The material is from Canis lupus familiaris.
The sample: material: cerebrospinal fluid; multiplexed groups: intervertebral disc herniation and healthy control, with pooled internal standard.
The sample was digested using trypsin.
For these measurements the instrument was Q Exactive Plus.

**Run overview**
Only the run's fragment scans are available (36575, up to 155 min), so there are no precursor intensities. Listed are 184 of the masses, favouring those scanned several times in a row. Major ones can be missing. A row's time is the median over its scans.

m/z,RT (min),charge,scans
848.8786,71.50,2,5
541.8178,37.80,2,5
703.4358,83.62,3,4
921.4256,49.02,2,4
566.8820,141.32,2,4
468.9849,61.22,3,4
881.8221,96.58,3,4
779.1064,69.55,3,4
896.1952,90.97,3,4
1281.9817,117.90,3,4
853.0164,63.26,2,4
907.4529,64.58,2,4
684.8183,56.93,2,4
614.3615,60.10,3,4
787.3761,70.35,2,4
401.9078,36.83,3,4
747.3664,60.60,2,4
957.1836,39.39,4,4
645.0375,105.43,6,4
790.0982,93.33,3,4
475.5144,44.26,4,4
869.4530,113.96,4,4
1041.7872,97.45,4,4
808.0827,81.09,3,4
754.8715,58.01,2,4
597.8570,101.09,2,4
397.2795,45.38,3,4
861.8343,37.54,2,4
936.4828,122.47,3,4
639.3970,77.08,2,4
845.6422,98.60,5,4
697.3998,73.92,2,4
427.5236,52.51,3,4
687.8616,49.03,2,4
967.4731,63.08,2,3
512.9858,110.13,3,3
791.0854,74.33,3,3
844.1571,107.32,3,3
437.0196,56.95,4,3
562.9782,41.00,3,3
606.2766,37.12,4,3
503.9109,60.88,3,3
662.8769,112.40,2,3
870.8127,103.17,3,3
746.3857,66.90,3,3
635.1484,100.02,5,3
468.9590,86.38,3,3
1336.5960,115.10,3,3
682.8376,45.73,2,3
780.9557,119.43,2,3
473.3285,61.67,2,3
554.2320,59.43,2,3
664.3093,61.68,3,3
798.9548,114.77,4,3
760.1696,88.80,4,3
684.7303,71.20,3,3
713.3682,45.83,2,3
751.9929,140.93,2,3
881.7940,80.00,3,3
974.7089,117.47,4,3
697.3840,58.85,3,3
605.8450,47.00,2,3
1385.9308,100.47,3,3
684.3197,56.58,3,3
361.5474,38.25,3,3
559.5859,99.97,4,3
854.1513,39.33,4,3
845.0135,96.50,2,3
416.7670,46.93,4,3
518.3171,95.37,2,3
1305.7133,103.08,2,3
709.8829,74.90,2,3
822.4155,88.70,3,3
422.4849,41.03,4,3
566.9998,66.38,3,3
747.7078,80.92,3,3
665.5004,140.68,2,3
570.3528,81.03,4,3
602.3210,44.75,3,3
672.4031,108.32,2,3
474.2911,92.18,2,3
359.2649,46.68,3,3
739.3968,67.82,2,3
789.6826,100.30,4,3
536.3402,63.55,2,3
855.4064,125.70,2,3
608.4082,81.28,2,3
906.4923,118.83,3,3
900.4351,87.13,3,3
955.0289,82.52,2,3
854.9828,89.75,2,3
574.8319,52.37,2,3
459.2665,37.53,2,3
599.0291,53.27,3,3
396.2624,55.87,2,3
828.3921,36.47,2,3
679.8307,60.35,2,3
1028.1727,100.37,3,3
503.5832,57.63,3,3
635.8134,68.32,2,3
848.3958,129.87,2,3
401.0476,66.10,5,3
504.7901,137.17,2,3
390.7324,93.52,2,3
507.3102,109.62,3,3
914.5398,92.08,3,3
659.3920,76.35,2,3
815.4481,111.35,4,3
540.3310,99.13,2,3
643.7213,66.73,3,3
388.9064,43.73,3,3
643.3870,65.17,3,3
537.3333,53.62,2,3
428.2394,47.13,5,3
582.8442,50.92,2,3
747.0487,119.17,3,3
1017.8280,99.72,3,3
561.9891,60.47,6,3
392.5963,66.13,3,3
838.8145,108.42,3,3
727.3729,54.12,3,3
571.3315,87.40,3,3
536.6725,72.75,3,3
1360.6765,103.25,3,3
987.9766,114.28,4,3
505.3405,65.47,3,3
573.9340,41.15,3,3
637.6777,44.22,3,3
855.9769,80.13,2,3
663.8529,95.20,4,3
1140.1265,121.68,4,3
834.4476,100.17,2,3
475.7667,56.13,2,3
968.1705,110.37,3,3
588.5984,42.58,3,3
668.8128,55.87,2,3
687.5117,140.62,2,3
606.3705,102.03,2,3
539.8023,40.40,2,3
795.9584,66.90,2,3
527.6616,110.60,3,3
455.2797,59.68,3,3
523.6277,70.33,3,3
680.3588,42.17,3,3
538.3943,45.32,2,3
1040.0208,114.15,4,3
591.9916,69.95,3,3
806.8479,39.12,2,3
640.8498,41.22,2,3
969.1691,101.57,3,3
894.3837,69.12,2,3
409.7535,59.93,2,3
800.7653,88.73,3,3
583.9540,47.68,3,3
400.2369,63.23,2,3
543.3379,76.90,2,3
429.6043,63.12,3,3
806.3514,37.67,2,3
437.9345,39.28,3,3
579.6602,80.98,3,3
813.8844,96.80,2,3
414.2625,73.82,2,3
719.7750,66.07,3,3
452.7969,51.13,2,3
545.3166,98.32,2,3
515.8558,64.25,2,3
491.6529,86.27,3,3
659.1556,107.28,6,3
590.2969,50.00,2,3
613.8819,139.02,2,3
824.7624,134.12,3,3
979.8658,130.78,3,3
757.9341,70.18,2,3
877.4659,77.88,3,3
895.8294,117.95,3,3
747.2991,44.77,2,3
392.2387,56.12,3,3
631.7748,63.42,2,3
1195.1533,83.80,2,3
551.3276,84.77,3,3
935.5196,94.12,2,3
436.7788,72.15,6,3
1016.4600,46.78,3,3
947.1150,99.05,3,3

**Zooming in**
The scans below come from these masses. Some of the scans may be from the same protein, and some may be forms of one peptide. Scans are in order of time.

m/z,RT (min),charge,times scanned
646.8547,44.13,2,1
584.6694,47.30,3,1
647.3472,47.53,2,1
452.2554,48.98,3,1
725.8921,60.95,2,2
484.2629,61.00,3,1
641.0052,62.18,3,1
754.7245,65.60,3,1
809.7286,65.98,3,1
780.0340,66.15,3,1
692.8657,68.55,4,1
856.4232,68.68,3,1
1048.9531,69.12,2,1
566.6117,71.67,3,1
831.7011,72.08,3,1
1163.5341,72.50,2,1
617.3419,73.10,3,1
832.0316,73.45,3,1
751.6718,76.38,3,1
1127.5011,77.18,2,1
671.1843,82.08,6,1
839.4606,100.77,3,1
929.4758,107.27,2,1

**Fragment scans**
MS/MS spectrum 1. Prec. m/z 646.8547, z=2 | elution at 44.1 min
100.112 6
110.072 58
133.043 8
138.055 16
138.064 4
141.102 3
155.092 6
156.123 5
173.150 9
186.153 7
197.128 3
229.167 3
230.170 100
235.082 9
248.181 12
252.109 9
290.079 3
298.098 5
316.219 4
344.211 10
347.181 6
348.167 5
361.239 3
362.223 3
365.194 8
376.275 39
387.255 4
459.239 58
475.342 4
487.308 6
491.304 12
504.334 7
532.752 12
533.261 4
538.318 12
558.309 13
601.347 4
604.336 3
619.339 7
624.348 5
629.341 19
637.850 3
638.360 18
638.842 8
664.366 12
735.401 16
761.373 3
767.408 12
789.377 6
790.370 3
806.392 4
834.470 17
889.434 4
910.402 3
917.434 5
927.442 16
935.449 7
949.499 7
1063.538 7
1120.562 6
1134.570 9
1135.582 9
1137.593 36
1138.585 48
Peak assignments:
133.04: imm. C(cam)
230.17: cleaved tag
316.22: a1
344.21: b1
376.28: y1
459.24: b2
487.31: y2-NH3
504.33: y2
558.31: b3
601.35: a4
629.34: b4
637.85: parent-H2O++
664.37: y3
735.40: y4
789.38: b5
834.47: y5
889.43: a6
917.43: b6
949.50: y6
Top candidate: [TMT6plex]-NDVAC[Carbamidomethyl]QK[TMT6plex]
Assignment confidence: confident
From: Plasminogen (PLG, A0A8C0N481)

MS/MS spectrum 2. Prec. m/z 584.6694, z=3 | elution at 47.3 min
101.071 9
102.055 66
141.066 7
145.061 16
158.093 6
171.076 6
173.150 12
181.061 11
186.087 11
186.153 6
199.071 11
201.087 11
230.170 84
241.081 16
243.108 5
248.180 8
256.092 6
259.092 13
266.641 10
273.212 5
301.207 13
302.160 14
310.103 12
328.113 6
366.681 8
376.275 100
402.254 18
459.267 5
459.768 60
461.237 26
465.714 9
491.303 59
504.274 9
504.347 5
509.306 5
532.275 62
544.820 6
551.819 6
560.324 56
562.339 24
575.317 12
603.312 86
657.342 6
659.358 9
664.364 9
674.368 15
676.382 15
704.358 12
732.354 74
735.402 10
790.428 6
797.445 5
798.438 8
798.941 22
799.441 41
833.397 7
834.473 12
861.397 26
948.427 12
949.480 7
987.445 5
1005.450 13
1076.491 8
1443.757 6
Against scan 1, this peptide measures about 459.29 Da heavier. The peaks in common include scan 1's y1, y3, y4 and y5.
Peak assignments:
101.07: imm. Q
230.17: cleaved tag
376.28: y1
402.25: b3++
459.77: b4++
509.31: b5++
544.82: b6++
664.36: y3
735.40: y4
834.47: y5
Top candidate: [TMT6plex]-TK[TMT6plex]N[Deamidated]DVAC[Carbamidomethyl]QK[TMT6plex]
Assignment confidence: fairly confident
From: Plasminogen (PLG, A0A8C0N481)

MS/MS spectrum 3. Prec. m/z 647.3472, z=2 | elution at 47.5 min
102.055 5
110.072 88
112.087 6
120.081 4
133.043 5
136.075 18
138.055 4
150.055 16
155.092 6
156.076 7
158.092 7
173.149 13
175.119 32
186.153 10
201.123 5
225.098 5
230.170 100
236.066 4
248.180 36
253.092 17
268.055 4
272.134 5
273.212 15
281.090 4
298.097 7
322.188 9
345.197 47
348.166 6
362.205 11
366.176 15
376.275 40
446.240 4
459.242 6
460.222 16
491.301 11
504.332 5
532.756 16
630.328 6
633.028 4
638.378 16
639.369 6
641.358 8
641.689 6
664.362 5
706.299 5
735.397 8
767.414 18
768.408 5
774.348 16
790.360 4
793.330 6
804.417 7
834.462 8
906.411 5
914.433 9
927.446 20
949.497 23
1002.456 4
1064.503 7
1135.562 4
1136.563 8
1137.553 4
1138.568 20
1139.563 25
Relative to scan 1, this peptide measures about 0.99 Da heavier. Recurring here: scan 1's y1, y2, y3, y4, y5 and y6. Shifted by that mass: scan 1's b1 to 345.20, b2 to 460.22, b4 to 630.33, b5 to 790.36.
Peak assignments:
133.04: imm. C(cam)
230.17: cleaved tag
345.20: b1
376.28: y1
460.22: b2
504.33: y2
630.33: b4
664.36: y3
735.40: y4
790.36: b5
834.46: y5
949.50: y6
Top candidate: [TMT6plex]-N[Deamidated]DVAC[Carbamidomethyl]QK[TMT6plex]
Assignment confidence: confident
From: Plasminogen (PLG, A0A8C0N481)

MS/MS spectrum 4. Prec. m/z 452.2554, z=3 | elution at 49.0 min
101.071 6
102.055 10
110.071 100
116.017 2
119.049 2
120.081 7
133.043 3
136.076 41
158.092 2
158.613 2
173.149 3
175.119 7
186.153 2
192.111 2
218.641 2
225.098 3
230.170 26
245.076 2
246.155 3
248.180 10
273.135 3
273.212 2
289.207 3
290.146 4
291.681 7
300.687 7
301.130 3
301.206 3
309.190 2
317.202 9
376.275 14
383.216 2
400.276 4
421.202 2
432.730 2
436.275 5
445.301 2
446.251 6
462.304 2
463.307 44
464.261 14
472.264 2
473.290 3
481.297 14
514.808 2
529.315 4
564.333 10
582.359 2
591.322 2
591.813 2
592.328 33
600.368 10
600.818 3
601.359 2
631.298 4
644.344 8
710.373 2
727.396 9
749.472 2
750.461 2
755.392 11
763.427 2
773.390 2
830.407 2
Peak assignments:
101.07: imm. Q
110.07: imm. H
120.08: imm. F
136.08: imm. Y
225.10: internal HS
230.17: cleaved tag
273.14: internal YH-CO
289.21: a1
291.68: y3-H2O++
300.69: y3++
301.13: internal YH
317.20: b1
376.28: y1
436.28: a2
445.30: y2-H2O
446.25: y5++
463.31: y2
564.33: a3
582.36: y3-H2O
592.33: b3
600.37: y3
727.40: a4
755.39: b4
763.43: y4
Top candidate: [TMT6plex]-SFQYHSK[TMT6plex]
Assignment confidence: confident
From: Plasminogen (PLG, A0A8C0N481)

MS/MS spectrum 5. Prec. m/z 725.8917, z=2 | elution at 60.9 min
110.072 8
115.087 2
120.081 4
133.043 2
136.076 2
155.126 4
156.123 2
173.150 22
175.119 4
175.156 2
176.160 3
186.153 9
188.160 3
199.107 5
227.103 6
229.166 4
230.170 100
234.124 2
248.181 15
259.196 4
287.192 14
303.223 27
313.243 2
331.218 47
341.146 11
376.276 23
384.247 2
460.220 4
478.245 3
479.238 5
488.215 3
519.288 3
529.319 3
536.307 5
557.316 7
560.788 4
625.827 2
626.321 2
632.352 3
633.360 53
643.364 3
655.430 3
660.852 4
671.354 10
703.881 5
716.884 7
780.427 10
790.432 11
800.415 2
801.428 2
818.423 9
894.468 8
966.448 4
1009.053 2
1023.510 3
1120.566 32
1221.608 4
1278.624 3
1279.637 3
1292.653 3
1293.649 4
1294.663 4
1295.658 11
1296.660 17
Peak assignments:
120.08: imm. F
133.04: imm. C(cam)
199.11: internal PE-CO
227.10: internal PE
230.17: cleaved tag
303.22: a1
331.22: b1
341.15: internal PEN
376.28: y1
488.22: internal PENF
529.32: a3
536.31: y2
557.32: b3
560.79: y7++
633.36: y3
643.36: a4
671.35: b4
716.88: parent-H2O++
780.43: y4
790.43: a5
800.42: b5-H2O
818.42: b5
894.47: y5
1023.51: y6
1120.57: y7
Top candidate: [TMT6plex]-TPENFPC[Carbamidomethyl]K[TMT6plex]
Assignment confidence: confident
From: Plasminogen (PLG, A0A8C0N481)

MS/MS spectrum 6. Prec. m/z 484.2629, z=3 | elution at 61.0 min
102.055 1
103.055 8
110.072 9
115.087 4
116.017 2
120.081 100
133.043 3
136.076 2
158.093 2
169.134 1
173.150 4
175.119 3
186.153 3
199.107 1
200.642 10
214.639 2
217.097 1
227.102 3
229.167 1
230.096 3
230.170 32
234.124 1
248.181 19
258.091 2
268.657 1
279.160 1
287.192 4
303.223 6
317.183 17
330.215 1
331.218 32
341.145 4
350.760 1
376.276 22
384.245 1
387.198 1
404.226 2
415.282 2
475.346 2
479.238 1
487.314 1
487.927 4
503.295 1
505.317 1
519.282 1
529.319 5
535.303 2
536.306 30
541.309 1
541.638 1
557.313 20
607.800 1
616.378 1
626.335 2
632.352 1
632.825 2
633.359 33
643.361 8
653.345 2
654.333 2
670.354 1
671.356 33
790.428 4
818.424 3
Same neutral mass as scan 5, at another charge and at about the same time. The peaks in common include scan 5's b1, b3, b4, b5, y1, y2 and y3.
Peak assignments:
102.06: imm. E
120.08: imm. F
133.04: imm. C(cam)
199.11: internal PE-CO
227.10: internal PE
230.10: internal PC[Carbamidomethyl]-CO
230.17: cleaved tag
258.09: internal PC[Carbamidomethyl]
268.66: y2++
303.22: a1
317.18: y3++
331.22: b1
341.15: internal PEN
376.28: y1
519.28: y2-NH3
529.32: a3
536.31: y2
557.31: b3
633.36: y3
643.36: a4
653.35: b4-H2O
654.33: b4-NH3
671.36: b4
790.43: a5
818.42: b5
Top candidate: [TMT6plex]-TPENFPC[Carbamidomethyl]K[TMT6plex]
Assignment confidence: confident
From: Plasminogen (PLG, A0A8C0N481)

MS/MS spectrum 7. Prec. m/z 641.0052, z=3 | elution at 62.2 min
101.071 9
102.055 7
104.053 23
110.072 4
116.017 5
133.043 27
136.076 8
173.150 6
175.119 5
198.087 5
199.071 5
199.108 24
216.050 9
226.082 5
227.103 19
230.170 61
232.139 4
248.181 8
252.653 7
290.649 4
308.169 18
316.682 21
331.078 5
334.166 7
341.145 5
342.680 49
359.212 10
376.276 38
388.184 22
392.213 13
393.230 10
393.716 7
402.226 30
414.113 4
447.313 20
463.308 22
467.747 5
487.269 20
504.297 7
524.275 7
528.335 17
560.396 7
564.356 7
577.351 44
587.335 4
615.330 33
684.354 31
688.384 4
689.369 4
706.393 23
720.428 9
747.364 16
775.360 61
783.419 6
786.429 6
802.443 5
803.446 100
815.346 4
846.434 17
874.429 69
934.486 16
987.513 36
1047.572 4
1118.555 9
Peak assignments:
101.07: imm. Q
102.06: imm. E
104.05: imm. M
133.04: imm. C(cam)
199.11: internal PE-CO
227.10: internal PE
230.17: cleaved tag
341.15: internal PEN
359.21: b1
376.28: y1
393.72: y5-NH3++
402.23: y5++
463.31: y2
467.75: y6++
487.27: b2
577.35: y3
587.34: a3
615.33: b3
688.38: y4-H2O
689.37: y4-NH3
706.39: y4
747.36: a4
775.36: b4
803.45: y5
846.43: a5
874.43: b5
934.49: y6
987.51: b6
1047.57: y7
1118.56: b7
Top candidate: [TMT6plex]-EQQC[Carbamidomethyl]VIMPENSK[TMT6plex]
Assignment confidence: confident
From: Plasminogen (PLG, A0A8C0N481)

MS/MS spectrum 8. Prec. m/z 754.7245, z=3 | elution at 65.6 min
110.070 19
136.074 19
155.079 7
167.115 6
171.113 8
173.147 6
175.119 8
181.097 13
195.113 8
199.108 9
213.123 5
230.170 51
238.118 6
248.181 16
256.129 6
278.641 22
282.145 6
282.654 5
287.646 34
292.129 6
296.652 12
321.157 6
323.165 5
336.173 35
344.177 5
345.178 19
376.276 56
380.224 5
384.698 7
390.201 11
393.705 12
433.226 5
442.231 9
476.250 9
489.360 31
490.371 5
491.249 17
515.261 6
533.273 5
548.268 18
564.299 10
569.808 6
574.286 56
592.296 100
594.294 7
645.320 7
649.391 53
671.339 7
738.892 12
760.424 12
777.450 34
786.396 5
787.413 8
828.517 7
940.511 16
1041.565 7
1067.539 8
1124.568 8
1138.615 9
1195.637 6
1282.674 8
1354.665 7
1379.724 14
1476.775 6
Peak assignments:
136.07: imm. Y
171.11: internal TP-CO
181.10: internal TP-H2O
195.11: internal PP
199.11: internal TP
230.17: cleaved tag
238.12: internal GPT-H2O
256.13: internal GPT
282.15: internal PPS
292.13: internal YQ
376.28: y1
390.20: b1
476.25: internal PPPPS
489.36: y2
491.25: b2
533.27: internal PPPPSG
564.30: a3
569.81: y7++
574.29: b3-H2O
592.30: b3
649.39: y3
671.34: b4-H2O
738.89: y11++
760.42: y4-NH3
777.45: y4
786.40: b5
787.41: y12++
940.51: y5
1041.57: y6
1067.54: b8
1124.57: b9
1138.62: y7
1195.64: y8
1282.67: y9
1379.72: y10
1476.78: y11
Top candidate: [TMT6plex]-C[Carbamidomethyl]TTPPPPSGPTYQC[Carbamidomethyl]LK[TMT6plex]
Assignment confidence: confident
From: Plasminogen (PLG, A0A8C0N481)

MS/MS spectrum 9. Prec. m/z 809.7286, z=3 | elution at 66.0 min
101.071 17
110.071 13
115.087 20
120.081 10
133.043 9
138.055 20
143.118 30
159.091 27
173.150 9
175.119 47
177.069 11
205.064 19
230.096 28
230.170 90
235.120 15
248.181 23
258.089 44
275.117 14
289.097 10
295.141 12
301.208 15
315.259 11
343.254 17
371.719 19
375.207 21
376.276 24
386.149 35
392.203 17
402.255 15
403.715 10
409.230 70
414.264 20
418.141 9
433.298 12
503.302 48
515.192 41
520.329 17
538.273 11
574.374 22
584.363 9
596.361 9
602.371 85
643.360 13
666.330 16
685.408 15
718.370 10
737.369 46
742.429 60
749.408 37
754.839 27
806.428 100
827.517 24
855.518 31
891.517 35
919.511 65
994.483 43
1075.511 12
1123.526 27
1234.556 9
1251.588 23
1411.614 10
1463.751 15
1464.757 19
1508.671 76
Peak assignments:
101.07: imm. Q
110.07: imm. H
133.04: imm. C(cam)
159.09: imm. W
175.12: y1
177.07: internal M[Oxidation]G-CO
205.06: internal M[Oxidation]G
230.10: internal PC[Carbamidomethyl]-CO
230.17: cleaved tag
235.12: internal PH
258.09: internal PC[Carbamidomethyl]
289.10: internal C[Carbamidomethyl]Q
301.21: b1
386.15: internal PC[Carbamidomethyl]Q
392.20: y3-NH3
402.26: b2
409.23: y3
418.14: internal C[Carbamidomethyl]QE
503.30: b3
515.19: internal PC[Carbamidomethyl]QE
538.27: y4
574.37: a4
584.36: b4-H2O
602.37: b4
666.33: y5
685.41: b5-CH4SO
737.37: y6
742.43: b6-CH4SO
749.41: b5
754.84: y12++
806.43: b6
855.52: b7-CH4SO
891.52: a7
919.51: b7
994.48: y8
1123.53: y9
1234.56: y10-NH3
1251.59: y10
1411.61: y11
1508.67: y12
Top candidate: [TMT6plex]-ATTVM[Oxidation]GIPC[Carbamidomethyl]QEWAAQEPHR
Assignment confidence: confident
From: Plasminogen (PLG, A0A8C0N481)

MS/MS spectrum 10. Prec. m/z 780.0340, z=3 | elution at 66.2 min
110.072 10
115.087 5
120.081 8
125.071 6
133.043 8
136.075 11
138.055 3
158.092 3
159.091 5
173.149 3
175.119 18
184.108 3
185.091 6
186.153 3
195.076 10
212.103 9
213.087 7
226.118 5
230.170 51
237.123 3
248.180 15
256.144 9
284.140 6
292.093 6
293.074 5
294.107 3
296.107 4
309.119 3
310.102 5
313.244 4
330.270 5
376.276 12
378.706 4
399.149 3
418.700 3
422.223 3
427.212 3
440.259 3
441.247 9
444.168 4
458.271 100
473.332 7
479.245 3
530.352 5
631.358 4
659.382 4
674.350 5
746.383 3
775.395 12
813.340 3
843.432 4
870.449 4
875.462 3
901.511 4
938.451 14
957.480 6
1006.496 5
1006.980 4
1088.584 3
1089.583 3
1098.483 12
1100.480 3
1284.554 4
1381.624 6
Peak assignments:
133.04: imm. C(cam)
136.08: imm. Y
158.09: y1-NH3
159.09: imm. W
175.12: y1
184.11: a2
185.09: internal SP
195.08: b2-NH3
212.10: b2
213.09: internal PD
230.17: cleaved tag
256.14: internal PW-CO
284.14: internal PW
309.12: b3-H2O
310.10: b3-NH3
399.15: internal PDAD
427.21: b6-NH3++
440.26: y4-H2O
441.25: y4-NH3
444.17: internal PWC[Carbamidomethyl]
458.27: y4
479.25: b7++
631.36: internal ADK[TMT6plex]S
674.35: y6
775.40: y7
870.45: b6
938.45: y8
957.48: b7
1006.50: y15++
1098.48: y9
1284.55: y10
1381.62: y11
Top candidate: NPDADK[TMT6plex]SPWC[Carbamidomethyl]YTTDPSVR
Assignment confidence: confident
From: Plasminogen (PLG, A0A8C0N481)

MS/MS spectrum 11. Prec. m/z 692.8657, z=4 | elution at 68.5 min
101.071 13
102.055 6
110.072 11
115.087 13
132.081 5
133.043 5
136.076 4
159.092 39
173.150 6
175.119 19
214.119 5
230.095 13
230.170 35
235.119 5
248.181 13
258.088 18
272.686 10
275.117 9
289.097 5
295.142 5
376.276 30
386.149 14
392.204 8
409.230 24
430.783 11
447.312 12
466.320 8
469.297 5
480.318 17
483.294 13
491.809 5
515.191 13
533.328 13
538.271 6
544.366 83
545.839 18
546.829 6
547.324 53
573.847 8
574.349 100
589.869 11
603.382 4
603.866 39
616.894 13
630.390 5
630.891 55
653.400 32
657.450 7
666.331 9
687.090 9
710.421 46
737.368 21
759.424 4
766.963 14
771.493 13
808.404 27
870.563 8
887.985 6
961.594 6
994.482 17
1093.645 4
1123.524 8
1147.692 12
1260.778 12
Compared with scan 9, this peptide measures about 341.27 Da heavier. The peaks in common include scan 9's y1, y3, y4, y5, y6, y8 and y9. Shifted by that mass: that scan's b6 to 1147.69 (b7 here), b7 to 1260.78 (b8 here).
Peak assignments:
101.07: imm. Q
102.06: imm. E
110.07: imm. H
133.04: imm. C(cam)
159.09: imm. W
175.12: y1
230.17: cleaved tag
386.15: internal PC[Carbamidomethyl]Q
392.20: y3-NH3
409.23: y3
430.78: b4++
480.32: b5++
515.19: internal PC[Carbamidomethyl]QE
538.27: y4
545.84: b6++
574.35: b7++
630.89: b8++
666.33: y5
737.37: y6
808.40: y7
887.99: b12++
994.48: y8
1123.52: y9
1147.69: b7
1260.78: b8
Top candidate: [TMT6plex]-K[TMT6plex]ATTVMGIPC[Carbamidomethyl]QEWAAQEPHR
Assignment confidence: confident
From: Plasminogen (PLG, A0A8C0N481)

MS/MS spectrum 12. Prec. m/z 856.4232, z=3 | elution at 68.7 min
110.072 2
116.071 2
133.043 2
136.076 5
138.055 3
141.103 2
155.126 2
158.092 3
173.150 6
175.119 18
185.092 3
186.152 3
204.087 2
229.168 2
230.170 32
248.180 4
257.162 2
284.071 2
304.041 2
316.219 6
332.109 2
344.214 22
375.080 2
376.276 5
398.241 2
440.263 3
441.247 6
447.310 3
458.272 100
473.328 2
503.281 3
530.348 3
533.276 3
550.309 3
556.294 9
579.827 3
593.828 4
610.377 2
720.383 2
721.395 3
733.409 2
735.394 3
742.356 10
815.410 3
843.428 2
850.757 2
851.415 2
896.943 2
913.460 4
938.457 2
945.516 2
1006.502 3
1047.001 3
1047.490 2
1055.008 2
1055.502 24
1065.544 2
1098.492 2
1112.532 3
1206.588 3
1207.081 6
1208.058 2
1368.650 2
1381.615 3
Relative to scan 10, this peptide measures about 229.17 Da heavier. Recurring here: scan 10's y1, y4, y8, y9 and y11. Moved by the same mass, divided by the ion's charge: scan 10's b7++ to 593.83.
Peak assignments:
133.04: imm. C(cam)
136.08: imm. Y
158.09: y1-NH3
175.12: y1
185.09: internal SP
230.17: cleaved tag
257.16: y2-NH3
316.22: a1
344.21: b1
440.26: y4-H2O
441.25: y4-NH3
458.27: y4
550.31: b6++
556.29: b3
593.83: b7++
735.39: b9++
742.36: b5
815.41: b10++
850.76: parent-NH3+++
896.94: b11++
913.46: y13++
938.46: y8
1055.01: y16-H2O++
1055.50: b14++
1098.49: y9
1112.53: y17++
1381.62: y11
Top candidate: [TMT6plex]-NPDADK[TMT6plex]SPWC[Carbamidomethyl]YTTDPSVR
Assignment confidence: confident
From: Plasminogen (PLG, A0A8C0N481)

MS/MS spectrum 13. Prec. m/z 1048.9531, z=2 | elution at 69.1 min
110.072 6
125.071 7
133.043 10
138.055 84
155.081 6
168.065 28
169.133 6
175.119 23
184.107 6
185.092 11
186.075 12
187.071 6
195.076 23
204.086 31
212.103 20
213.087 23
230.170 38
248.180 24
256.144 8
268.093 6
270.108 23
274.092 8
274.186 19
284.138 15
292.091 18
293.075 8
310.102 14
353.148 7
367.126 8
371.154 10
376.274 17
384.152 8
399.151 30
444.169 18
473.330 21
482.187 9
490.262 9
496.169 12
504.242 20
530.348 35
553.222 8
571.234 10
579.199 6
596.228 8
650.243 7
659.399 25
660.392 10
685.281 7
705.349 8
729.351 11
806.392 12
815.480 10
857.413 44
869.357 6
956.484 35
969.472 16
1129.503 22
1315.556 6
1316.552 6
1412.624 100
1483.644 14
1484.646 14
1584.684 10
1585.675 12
Peak assignments:
133.04: imm. C(cam)
175.12: y1
184.11: a2
195.08: b2-NH3
212.10: b2
270.11: internal PDG
274.19: y2
310.10: b3-NH3
367.13: b4-NH3
384.15: b4
399.15: internal PDGE
444.17: internal PWC[Carbamidomethyl]
490.26: y4
496.17: b5-NH3
571.23: internal PDGETA
596.23: b6-H2O
685.28: b7
705.35: y6
806.39: y7
969.47: y8
1129.50: y9
1315.56: y10
1316.55: y10 isotope
1412.62: y11
1483.64: y12
1484.65: y12 isotope
1584.68: y13
1585.68: y13 isotope
Top candidate: NPDGETAPWC[Carbamidomethyl]YTTNSEVR
Assignment confidence: confident
From: Plasminogen (PLG, A0A8C0N481)

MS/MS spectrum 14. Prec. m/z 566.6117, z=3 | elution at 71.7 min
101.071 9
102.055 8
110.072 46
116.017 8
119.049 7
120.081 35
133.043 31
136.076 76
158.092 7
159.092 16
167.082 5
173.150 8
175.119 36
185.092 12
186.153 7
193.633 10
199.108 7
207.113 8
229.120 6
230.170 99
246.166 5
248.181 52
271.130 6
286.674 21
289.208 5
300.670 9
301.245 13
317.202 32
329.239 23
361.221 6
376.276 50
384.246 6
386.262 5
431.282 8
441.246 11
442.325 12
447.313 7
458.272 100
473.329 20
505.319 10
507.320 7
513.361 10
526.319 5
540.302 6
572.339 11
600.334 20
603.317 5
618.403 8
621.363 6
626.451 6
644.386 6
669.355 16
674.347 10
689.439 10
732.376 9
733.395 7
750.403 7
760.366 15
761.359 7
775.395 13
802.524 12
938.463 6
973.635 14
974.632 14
Compared with scan 10, this peptide measures about 640.27 Da lighter. Shared peaks include scan 10's y1, y4, y6, y7 and y8.
Peak assignments:
133.04: imm. C(cam)
136.08: imm. Y
158.09: y1-NH3
159.09: imm. W
175.12: y1
230.17: cleaved tag
289.21: a1
317.20: b1
361.22: y3
386.26: a2
441.25: y4-NH3
458.27: y4
572.34: a3
600.33: b3
674.35: y6
732.38: a4
760.37: b4
775.40: y7
938.46: y8
Top candidate: [TMT6plex]-SPWC[Carbamidomethyl]YTTDPSVR
Assignment confidence: confident
From: Plasminogen (PLG, A0A8C0N481)

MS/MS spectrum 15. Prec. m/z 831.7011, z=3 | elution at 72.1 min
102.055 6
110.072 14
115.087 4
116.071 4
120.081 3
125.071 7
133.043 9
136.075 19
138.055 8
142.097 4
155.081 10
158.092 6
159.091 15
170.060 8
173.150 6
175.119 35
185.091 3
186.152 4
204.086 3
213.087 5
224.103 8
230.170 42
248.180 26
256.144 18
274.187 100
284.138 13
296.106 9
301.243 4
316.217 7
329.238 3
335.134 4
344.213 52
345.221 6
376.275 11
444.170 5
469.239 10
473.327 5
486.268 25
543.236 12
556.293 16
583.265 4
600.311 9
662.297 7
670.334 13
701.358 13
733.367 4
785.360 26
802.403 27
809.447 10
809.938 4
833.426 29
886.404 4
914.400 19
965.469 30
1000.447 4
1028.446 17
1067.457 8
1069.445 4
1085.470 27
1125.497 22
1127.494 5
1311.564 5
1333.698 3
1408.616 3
Peak assignments:
102.06: imm. E
133.04: imm. C(cam)
136.08: imm. Y
155.08: internal GP
158.09: y1-NH3
159.09: imm. W
175.12: y1
185.09: internal PD-CO
213.09: internal PD
230.17: cleaved tag
256.14: internal PW-CO
274.19: y2
284.14: internal PW
316.22: a1
344.21: b1
444.17: internal PWC[Carbamidomethyl]
469.24: y4-NH3
486.27: y4
556.29: b3
600.31: y5
670.33: b4
701.36: y6
785.36: b5
802.40: y7
886.40: a6
914.40: b6
965.47: y8
1000.45: a7
1028.45: b7
1067.46: b8-H2O
1085.47: b8
1125.50: y9
1311.56: y10
1408.62: y11
Top candidate: [TMT6plex]-NPDNDENGPWC[Carbamidomethyl]YTTNPDVR
Assignment confidence: confident
From: Plasminogen (PLG, A0A8C0N481)

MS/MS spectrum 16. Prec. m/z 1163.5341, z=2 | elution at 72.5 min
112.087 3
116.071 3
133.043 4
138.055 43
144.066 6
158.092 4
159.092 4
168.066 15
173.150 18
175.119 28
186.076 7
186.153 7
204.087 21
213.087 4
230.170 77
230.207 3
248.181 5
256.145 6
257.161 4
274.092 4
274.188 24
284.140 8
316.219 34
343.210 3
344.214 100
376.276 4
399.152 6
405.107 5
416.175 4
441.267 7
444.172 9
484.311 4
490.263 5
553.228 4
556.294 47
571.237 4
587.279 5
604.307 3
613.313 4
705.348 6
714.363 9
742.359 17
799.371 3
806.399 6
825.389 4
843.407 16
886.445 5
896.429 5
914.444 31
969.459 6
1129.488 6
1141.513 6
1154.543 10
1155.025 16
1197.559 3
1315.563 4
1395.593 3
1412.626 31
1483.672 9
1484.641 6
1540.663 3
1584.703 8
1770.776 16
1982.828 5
Relative to scan 13, this peptide measures about 229.16 Da heavier. Shared peaks include scan 13's y6, y7, y8, y9, y10, y11, y12 and y13. Shifted by that mass: that scan's b2 to 441.27, b4 to 613.31, b7 to 914.44.
Peak assignments:
112.09: imm. R-NH3
133.04: imm. C(cam)
158.09: y1-NH3
159.09: imm. W
175.12: y1
213.09: internal PD
230.17: cleaved tag
256.15: internal PW-CO
257.16: y2-NH3
274.19: y2
284.14: internal PW
316.22: a1
344.21: b1
399.15: internal PDGE
441.27: b2
444.17: internal PWC[Carbamidomethyl]
490.26: y4
556.29: b3
571.24: internal PDGETA
587.28: y5-NH3
604.31: y5
613.31: b4
705.35: y6
714.36: a5
742.36: b5
806.40: y7
825.39: b6-H2O
843.41: b6
886.45: a7
896.43: b7-H2O
914.44: b7
969.46: y8
1129.49: y9
1154.54: parent-H2O++
1155.03: parent-NH3++
1197.56: b9
1315.56: y10
1395.59: y11-NH3
1412.63: y11
1483.67: y12
1584.70: y13
1770.78: y15
1982.83: y17
Top candidate: [TMT6plex]-NPDGETAPWC[Carbamidomethyl]YTTNSEVR
Assignment confidence: confident
From: Plasminogen (PLG, A0A8C0N481)

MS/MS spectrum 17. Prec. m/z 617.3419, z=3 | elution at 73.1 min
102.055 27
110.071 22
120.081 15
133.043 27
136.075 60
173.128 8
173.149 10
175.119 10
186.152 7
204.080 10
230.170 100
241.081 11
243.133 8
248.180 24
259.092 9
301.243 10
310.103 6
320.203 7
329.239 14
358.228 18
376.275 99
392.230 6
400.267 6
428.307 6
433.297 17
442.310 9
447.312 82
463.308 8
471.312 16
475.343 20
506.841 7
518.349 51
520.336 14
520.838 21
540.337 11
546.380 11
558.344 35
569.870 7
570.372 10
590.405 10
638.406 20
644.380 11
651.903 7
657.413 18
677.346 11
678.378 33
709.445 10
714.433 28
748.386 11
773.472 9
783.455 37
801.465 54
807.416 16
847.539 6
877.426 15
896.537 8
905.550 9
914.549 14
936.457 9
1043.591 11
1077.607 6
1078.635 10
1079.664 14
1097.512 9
Peak assignments:
102.06: imm. E
133.04: imm. C(cam)
230.17: cleaved tag
241.08: internal EE-H2O
243.13: internal IE
259.09: internal EE
358.23: b1
376.28: y1
447.31: y2
471.31: b2
518.35: y3
540.34: b3-H2O
558.34: b3
657.41: b4
678.38: y4
714.43: b5
773.47: a6
783.46: b6-H2O
801.47: b6
807.42: y5
896.54: b7-H2O
914.55: b7
936.46: y6
1043.59: b8
Top candidate: [TMT6plex]-QLSVGSIEEC[Carbamidomethyl]AAK[TMT6plex]
Assignment confidence: confident
From: Plasminogen (PLG, A0A8C0N481)

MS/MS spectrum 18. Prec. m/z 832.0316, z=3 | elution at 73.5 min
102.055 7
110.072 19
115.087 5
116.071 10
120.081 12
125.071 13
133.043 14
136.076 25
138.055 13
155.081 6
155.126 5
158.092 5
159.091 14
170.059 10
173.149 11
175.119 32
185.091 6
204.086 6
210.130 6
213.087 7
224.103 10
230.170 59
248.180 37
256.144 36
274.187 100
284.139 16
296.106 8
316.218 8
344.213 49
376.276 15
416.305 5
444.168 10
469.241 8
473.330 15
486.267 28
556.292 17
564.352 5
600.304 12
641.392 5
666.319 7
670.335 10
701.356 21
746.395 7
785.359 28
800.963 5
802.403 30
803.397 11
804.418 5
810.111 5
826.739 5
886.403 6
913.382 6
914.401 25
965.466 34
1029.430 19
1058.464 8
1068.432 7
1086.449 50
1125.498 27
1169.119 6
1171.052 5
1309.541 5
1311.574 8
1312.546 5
Against scan 15, the neutral mass is about 0.99 Da heavier. Recurring here: scan 15's y2, y4, y5, y6, y7, y8, y9 and y10. Shifted by that mass: scan 15's b7 to 1029.43, b8 to 1086.45.
Peak assignments:
102.06: imm. E
133.04: imm. C(cam)
136.08: imm. Y
155.08: internal GP
158.09: y1-NH3
159.09: imm. W
175.12: y1
185.09: internal PD-CO
213.09: internal PD
230.17: cleaved tag
256.14: internal PW-CO
274.19: y2
284.14: internal PW
316.22: a1
344.21: b1
444.17: internal PWC[Carbamidomethyl]
469.24: y4-NH3
486.27: y4
556.29: b3
600.30: y5
670.34: b4
701.36: y6
785.36: b5
802.40: y7
886.40: a6
914.40: b6
965.47: y8
1029.43: b7
1058.46: a8
1068.43: b8-H2O
1086.45: b8
1125.50: y9
1311.57: y10
Top candidate: [TMT6plex]-NPDNDEN[Deamidated]GPWC[Carbamidomethyl]YTTNPDVR
Assignment confidence: confident
From: Plasminogen (PLG, A0A8C0N481)

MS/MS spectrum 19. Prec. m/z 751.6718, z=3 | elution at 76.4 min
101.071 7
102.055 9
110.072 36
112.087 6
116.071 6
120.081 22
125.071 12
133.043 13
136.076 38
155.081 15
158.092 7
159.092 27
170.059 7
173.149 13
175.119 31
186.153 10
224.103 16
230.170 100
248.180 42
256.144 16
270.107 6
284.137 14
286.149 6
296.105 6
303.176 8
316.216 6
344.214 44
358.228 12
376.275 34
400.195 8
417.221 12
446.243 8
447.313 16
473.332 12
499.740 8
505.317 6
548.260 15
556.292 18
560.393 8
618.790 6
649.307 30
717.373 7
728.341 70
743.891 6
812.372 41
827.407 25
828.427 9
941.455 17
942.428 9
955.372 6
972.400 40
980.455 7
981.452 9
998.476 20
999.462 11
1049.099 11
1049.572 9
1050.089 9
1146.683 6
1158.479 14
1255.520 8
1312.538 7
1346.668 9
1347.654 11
Peak assignments:
101.07: imm. Q
112.09: imm. R-NH3
133.04: imm. C(cam)
136.08: imm. Y
155.08: internal GP
158.09: y1-NH3
159.09: imm. W
175.12: y1
230.17: cleaved tag
256.14: internal PW-CO
270.11: internal PDG
284.14: internal PW
286.15: y2-NH3
303.18: y2
316.22: a1
344.21: b1
400.20: y3-NH3
417.22: y3
548.26: y4
556.29: b3
649.31: y5
728.34: b5
812.37: y6
827.41: b6
941.46: b7
955.37: y7-NH3
972.40: y7
980.46: b8-H2O
981.45: b8-NH3
998.48: b8
1158.48: y8
1255.52: y9
Top candidate: [TMT6plex]-NPDGDVNGPWC[Carbamidomethyl]YTMNQR
Assignment confidence: confident
From: Plasminogen (PLG, A0A8C0N481)

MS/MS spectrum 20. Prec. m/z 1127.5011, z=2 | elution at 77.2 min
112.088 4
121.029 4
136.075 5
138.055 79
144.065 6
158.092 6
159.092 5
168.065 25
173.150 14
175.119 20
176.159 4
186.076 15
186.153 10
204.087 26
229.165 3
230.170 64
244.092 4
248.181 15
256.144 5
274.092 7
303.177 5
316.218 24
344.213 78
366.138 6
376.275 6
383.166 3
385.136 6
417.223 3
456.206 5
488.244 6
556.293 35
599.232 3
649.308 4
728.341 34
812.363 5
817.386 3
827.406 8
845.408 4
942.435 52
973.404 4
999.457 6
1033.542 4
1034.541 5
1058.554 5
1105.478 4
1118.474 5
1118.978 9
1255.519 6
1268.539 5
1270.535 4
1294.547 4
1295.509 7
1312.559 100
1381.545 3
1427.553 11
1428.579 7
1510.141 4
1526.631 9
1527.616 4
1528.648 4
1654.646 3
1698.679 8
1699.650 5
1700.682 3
Relative to scan 19, the neutral mass is about 0.99 Da heavier. The peaks in common include that scan's b5, b6, y1, y2, y3, y5, y6 and y9. Moved by the same mass: that scan's b7 to 942.44, b8 to 999.46.
Peak assignments:
112.09: imm. R-NH3
136.08: imm. Y
158.09: y1-NH3
159.09: imm. W
175.12: y1
230.17: cleaved tag
303.18: y2
316.22: a1
344.21: b1
385.14: internal PDGD
417.22: y3
556.29: b3
599.23: internal PDGDVN[Deamidated]
649.31: y5
728.34: b5
812.36: y6
827.41: b6
942.44: b7
999.46: b8
1118.47: parent-H2O++
1118.98: parent-NH3++
1255.52: y9
1294.55: y10-H2O
1295.51: y10-NH3
1312.56: y10
1526.63: y12
1698.68: y14
Top candidate: [TMT6plex]-NPDGDVN[Deamidated]GPWC[Carbamidomethyl]YTMNQR
Assignment confidence: confident
From: Plasminogen (PLG, A0A8C0N481)

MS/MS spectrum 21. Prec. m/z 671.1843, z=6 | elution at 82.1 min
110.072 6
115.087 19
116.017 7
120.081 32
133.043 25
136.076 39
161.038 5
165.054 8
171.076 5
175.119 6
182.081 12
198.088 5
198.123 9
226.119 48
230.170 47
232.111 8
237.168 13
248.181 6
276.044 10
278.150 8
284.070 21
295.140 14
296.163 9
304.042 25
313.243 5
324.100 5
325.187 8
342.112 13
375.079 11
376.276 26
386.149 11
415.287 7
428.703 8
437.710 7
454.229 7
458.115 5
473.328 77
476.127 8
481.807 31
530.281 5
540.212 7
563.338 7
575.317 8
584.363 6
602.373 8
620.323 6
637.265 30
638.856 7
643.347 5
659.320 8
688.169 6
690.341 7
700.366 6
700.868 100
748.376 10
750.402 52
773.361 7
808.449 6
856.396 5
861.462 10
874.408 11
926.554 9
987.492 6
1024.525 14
Peak assignments:
120.08: imm. F
133.04: imm. C(cam)
136.08: imm. Y
198.12: internal PQ-CO
226.12: internal PQ
230.17: cleaved tag
237.17: y2++
324.10: internal YC[Carbamidomethyl]
325.19: internal VPQ
376.28: y1
386.15: internal PQC[Carbamidomethyl]
415.29: b3-H2O++
454.23: internal PQVE
473.33: y2
481.81: b4++
563.34: b5++
575.32: internal C[Carbamidomethyl]GK[TMT6plex]
584.36: y3-H2O
602.37: y3
690.34: internal DC[Carbamidomethyl]GK[TMT6plex]
700.87: b7++
750.40: b8++
808.45: y10++
926.55: y6
Top candidate: [TMT6plex]-K[TMT6plex]LFDYC[Carbamidomethyl]DVPQC[Carbamidomethyl]VSTSFDC[Carbamidomethyl]GK[TMT6plex]PQVEPK[TMT6plex] picked at isotope +1
Assignment confidence: fairly confident
From: Plasminogen (PLG, A0A8C0N481)

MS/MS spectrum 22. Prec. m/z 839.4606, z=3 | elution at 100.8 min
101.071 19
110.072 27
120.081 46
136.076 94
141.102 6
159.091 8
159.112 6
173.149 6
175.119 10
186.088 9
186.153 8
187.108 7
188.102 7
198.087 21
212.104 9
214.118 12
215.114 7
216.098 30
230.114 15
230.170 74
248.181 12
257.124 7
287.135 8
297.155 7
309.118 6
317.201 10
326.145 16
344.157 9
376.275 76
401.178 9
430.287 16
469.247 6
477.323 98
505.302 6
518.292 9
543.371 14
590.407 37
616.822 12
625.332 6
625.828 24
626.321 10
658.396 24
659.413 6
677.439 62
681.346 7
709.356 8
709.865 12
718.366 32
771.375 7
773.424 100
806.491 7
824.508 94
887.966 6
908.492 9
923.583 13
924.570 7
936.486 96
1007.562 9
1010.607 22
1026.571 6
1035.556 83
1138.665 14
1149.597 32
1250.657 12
Peak assignments:
101.07: imm. Q
120.08: imm. F
136.08: imm. Y
159.11: internal SV-CO
186.09: internal QG
187.11: internal SV
188.10: internal NT-CO
198.09: internal NT-H2O
212.10: internal TQ-H2O
214.12: internal VN
216.10: internal NT
230.11: internal TQ
230.17: cleaved tag
257.12: internal QGA
287.14: internal TQG
317.20: b1
326.15: internal NTQ-H2O
344.16: internal NTQ
376.28: y1
401.18: internal NTQG
430.29: b2
477.32: y2
543.37: b3
590.41: y3
658.40: b4
677.44: y4
773.42: b5
806.49: y5-H2O
824.51: y5
908.49: a6
923.58: y6
936.49: b6
1007.56: a7
1010.61: y7
1035.56: b7
1138.67: y9
1149.60: b8
1250.66: b9
Top candidate: [TMT6plex]-SLLDDYVNTQGASVFSLTK[TMT6plex]
Assignment confidence: confident
From: Plasminogen (PLG, A0A8C0N481)

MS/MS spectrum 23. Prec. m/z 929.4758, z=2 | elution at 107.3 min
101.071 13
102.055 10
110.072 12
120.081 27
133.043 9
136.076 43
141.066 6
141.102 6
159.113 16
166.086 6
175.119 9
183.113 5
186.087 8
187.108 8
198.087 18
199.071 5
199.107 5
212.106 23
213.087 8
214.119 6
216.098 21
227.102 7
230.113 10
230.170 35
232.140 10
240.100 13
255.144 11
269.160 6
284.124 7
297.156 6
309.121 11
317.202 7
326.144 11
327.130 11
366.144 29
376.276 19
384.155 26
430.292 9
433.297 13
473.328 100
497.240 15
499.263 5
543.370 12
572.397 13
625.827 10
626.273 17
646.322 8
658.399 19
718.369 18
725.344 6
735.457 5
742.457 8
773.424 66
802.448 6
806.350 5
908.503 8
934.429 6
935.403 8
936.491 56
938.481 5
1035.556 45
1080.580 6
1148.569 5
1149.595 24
Against scan 22, the neutral mass is about 658.42 Da lighter. The peaks in common include scan 22's b1, b3, b4, b5, b6, b7 and b8. Shifted by that mass: scan 22's y5 to 166.09 (y1 here).
Peak assignments:
101.07: imm. Q
120.08: imm. F
136.08: imm. Y
166.09: y1
198.09: internal GAS-H2O
216.10: internal GAS
230.17: cleaved tag
317.20: b1
543.37: b3
658.40: b4
773.42: b5
936.49: b6
1035.56: b7
1149.60: b8
Top candidate: [TMT6plex]-SLLDDYVNTQGASVF
Assignment confidence: confident
From: Plasminogen (PLG, A0A8C0N481)

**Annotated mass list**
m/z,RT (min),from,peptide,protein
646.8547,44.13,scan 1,[TMT6plex]-NDVAC[Carbamidomethyl]QK[TMT6plex],PLG
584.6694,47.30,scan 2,[TMT6plex]-TK[TMT6plex]N[Deamidated]DVAC[Carbamidomethyl]QK[TMT6plex],PLG
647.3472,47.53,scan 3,[TMT6plex]-N[Deamidated]DVAC[Carbamidomethyl]QK[TMT6plex],PLG
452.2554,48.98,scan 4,[TMT6plex]-SFQYHSK[TMT6plex],PLG
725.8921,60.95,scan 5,[TMT6plex]-TPENFPC[Carbamidomethyl]K[TMT6plex],PLG
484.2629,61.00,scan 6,[TMT6plex]-TPENFPC[Carbamidomethyl]K[TMT6plex],PLG
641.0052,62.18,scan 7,[TMT6plex]-EQQC[Carbamidomethyl]VIMPENSK[TMT6plex],PLG
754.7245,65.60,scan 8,[TMT6plex]-C[Carbamidomethyl]TTPPPPSGPTYQC[Carbamidomethyl]LK[TMT6plex],PLG
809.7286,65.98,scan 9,[TMT6plex]-ATTVM[Oxidation]GIPC[Carbamidomethyl]QEWAAQEPHR,PLG
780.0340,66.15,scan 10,NPDADK[TMT6plex]SPWC[Carbamidomethyl]YTTDPSVR,PLG
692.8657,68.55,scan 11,[TMT6plex]-K[TMT6plex]ATTVMGIPC[Carbamidomethyl]QEWAAQEPHR,PLG
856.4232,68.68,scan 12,[TMT6plex]-NPDADK[TMT6plex]SPWC[Carbamidomethyl]YTTDPSVR,PLG
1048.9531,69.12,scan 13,NPDGETAPWC[Carbamidomethyl]YTTNSEVR,PLG
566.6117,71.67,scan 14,[TMT6plex]-SPWC[Carbamidomethyl]YTTDPSVR,PLG
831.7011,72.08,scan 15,[TMT6plex]-NPDNDENGPWC[Carbamidomethyl]YTTNPDVR,PLG
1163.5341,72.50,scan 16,[TMT6plex]-NPDGETAPWC[Carbamidomethyl]YTTNSEVR,PLG
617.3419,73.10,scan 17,[TMT6plex]-QLSVGSIEEC[Carbamidomethyl]AAK[TMT6plex],PLG
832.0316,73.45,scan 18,[TMT6plex]-NPDNDEN[Deamidated]GPWC[Carbamidomethyl]YTTNPDVR,PLG
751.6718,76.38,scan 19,[TMT6plex]-NPDGDVNGPWC[Carbamidomethyl]YTMNQR,PLG
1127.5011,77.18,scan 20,[TMT6plex]-NPDGDVN[Deamidated]GPWC[Carbamidomethyl]YTMNQR,PLG
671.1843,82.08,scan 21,[TMT6plex]-K[TMT6plex]LFDYC[Carbamidomethyl]DVPQC[Carbamidomethyl]VSTSFDC[Carbamidomethyl]GK[TMT6plex]PQVEPK[TMT6plex] picked at isotope +1,PLG
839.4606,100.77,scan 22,[TMT6plex]-SLLDDYVNTQGASVFSLTK[TMT6plex],PLG
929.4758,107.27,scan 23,[TMT6plex]-SLLDDYVNTQGASVF,PLG

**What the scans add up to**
- Scans 1, 2, 3, 4, 5, 6, 7, 8, 9, 10, 11, 12, 13, 14, 15, 16, 17, 18, 19, 20, 21, 22 and 23: 17 peptides of Plasminogen (PLG, A0A8C0N481). These scans cover residues 20-38, 40-52, 63-81, 118-126, 154-172, 262-277, 310-317, 326-343, 430-447, 495-514 and 535-577 of its 812 residues.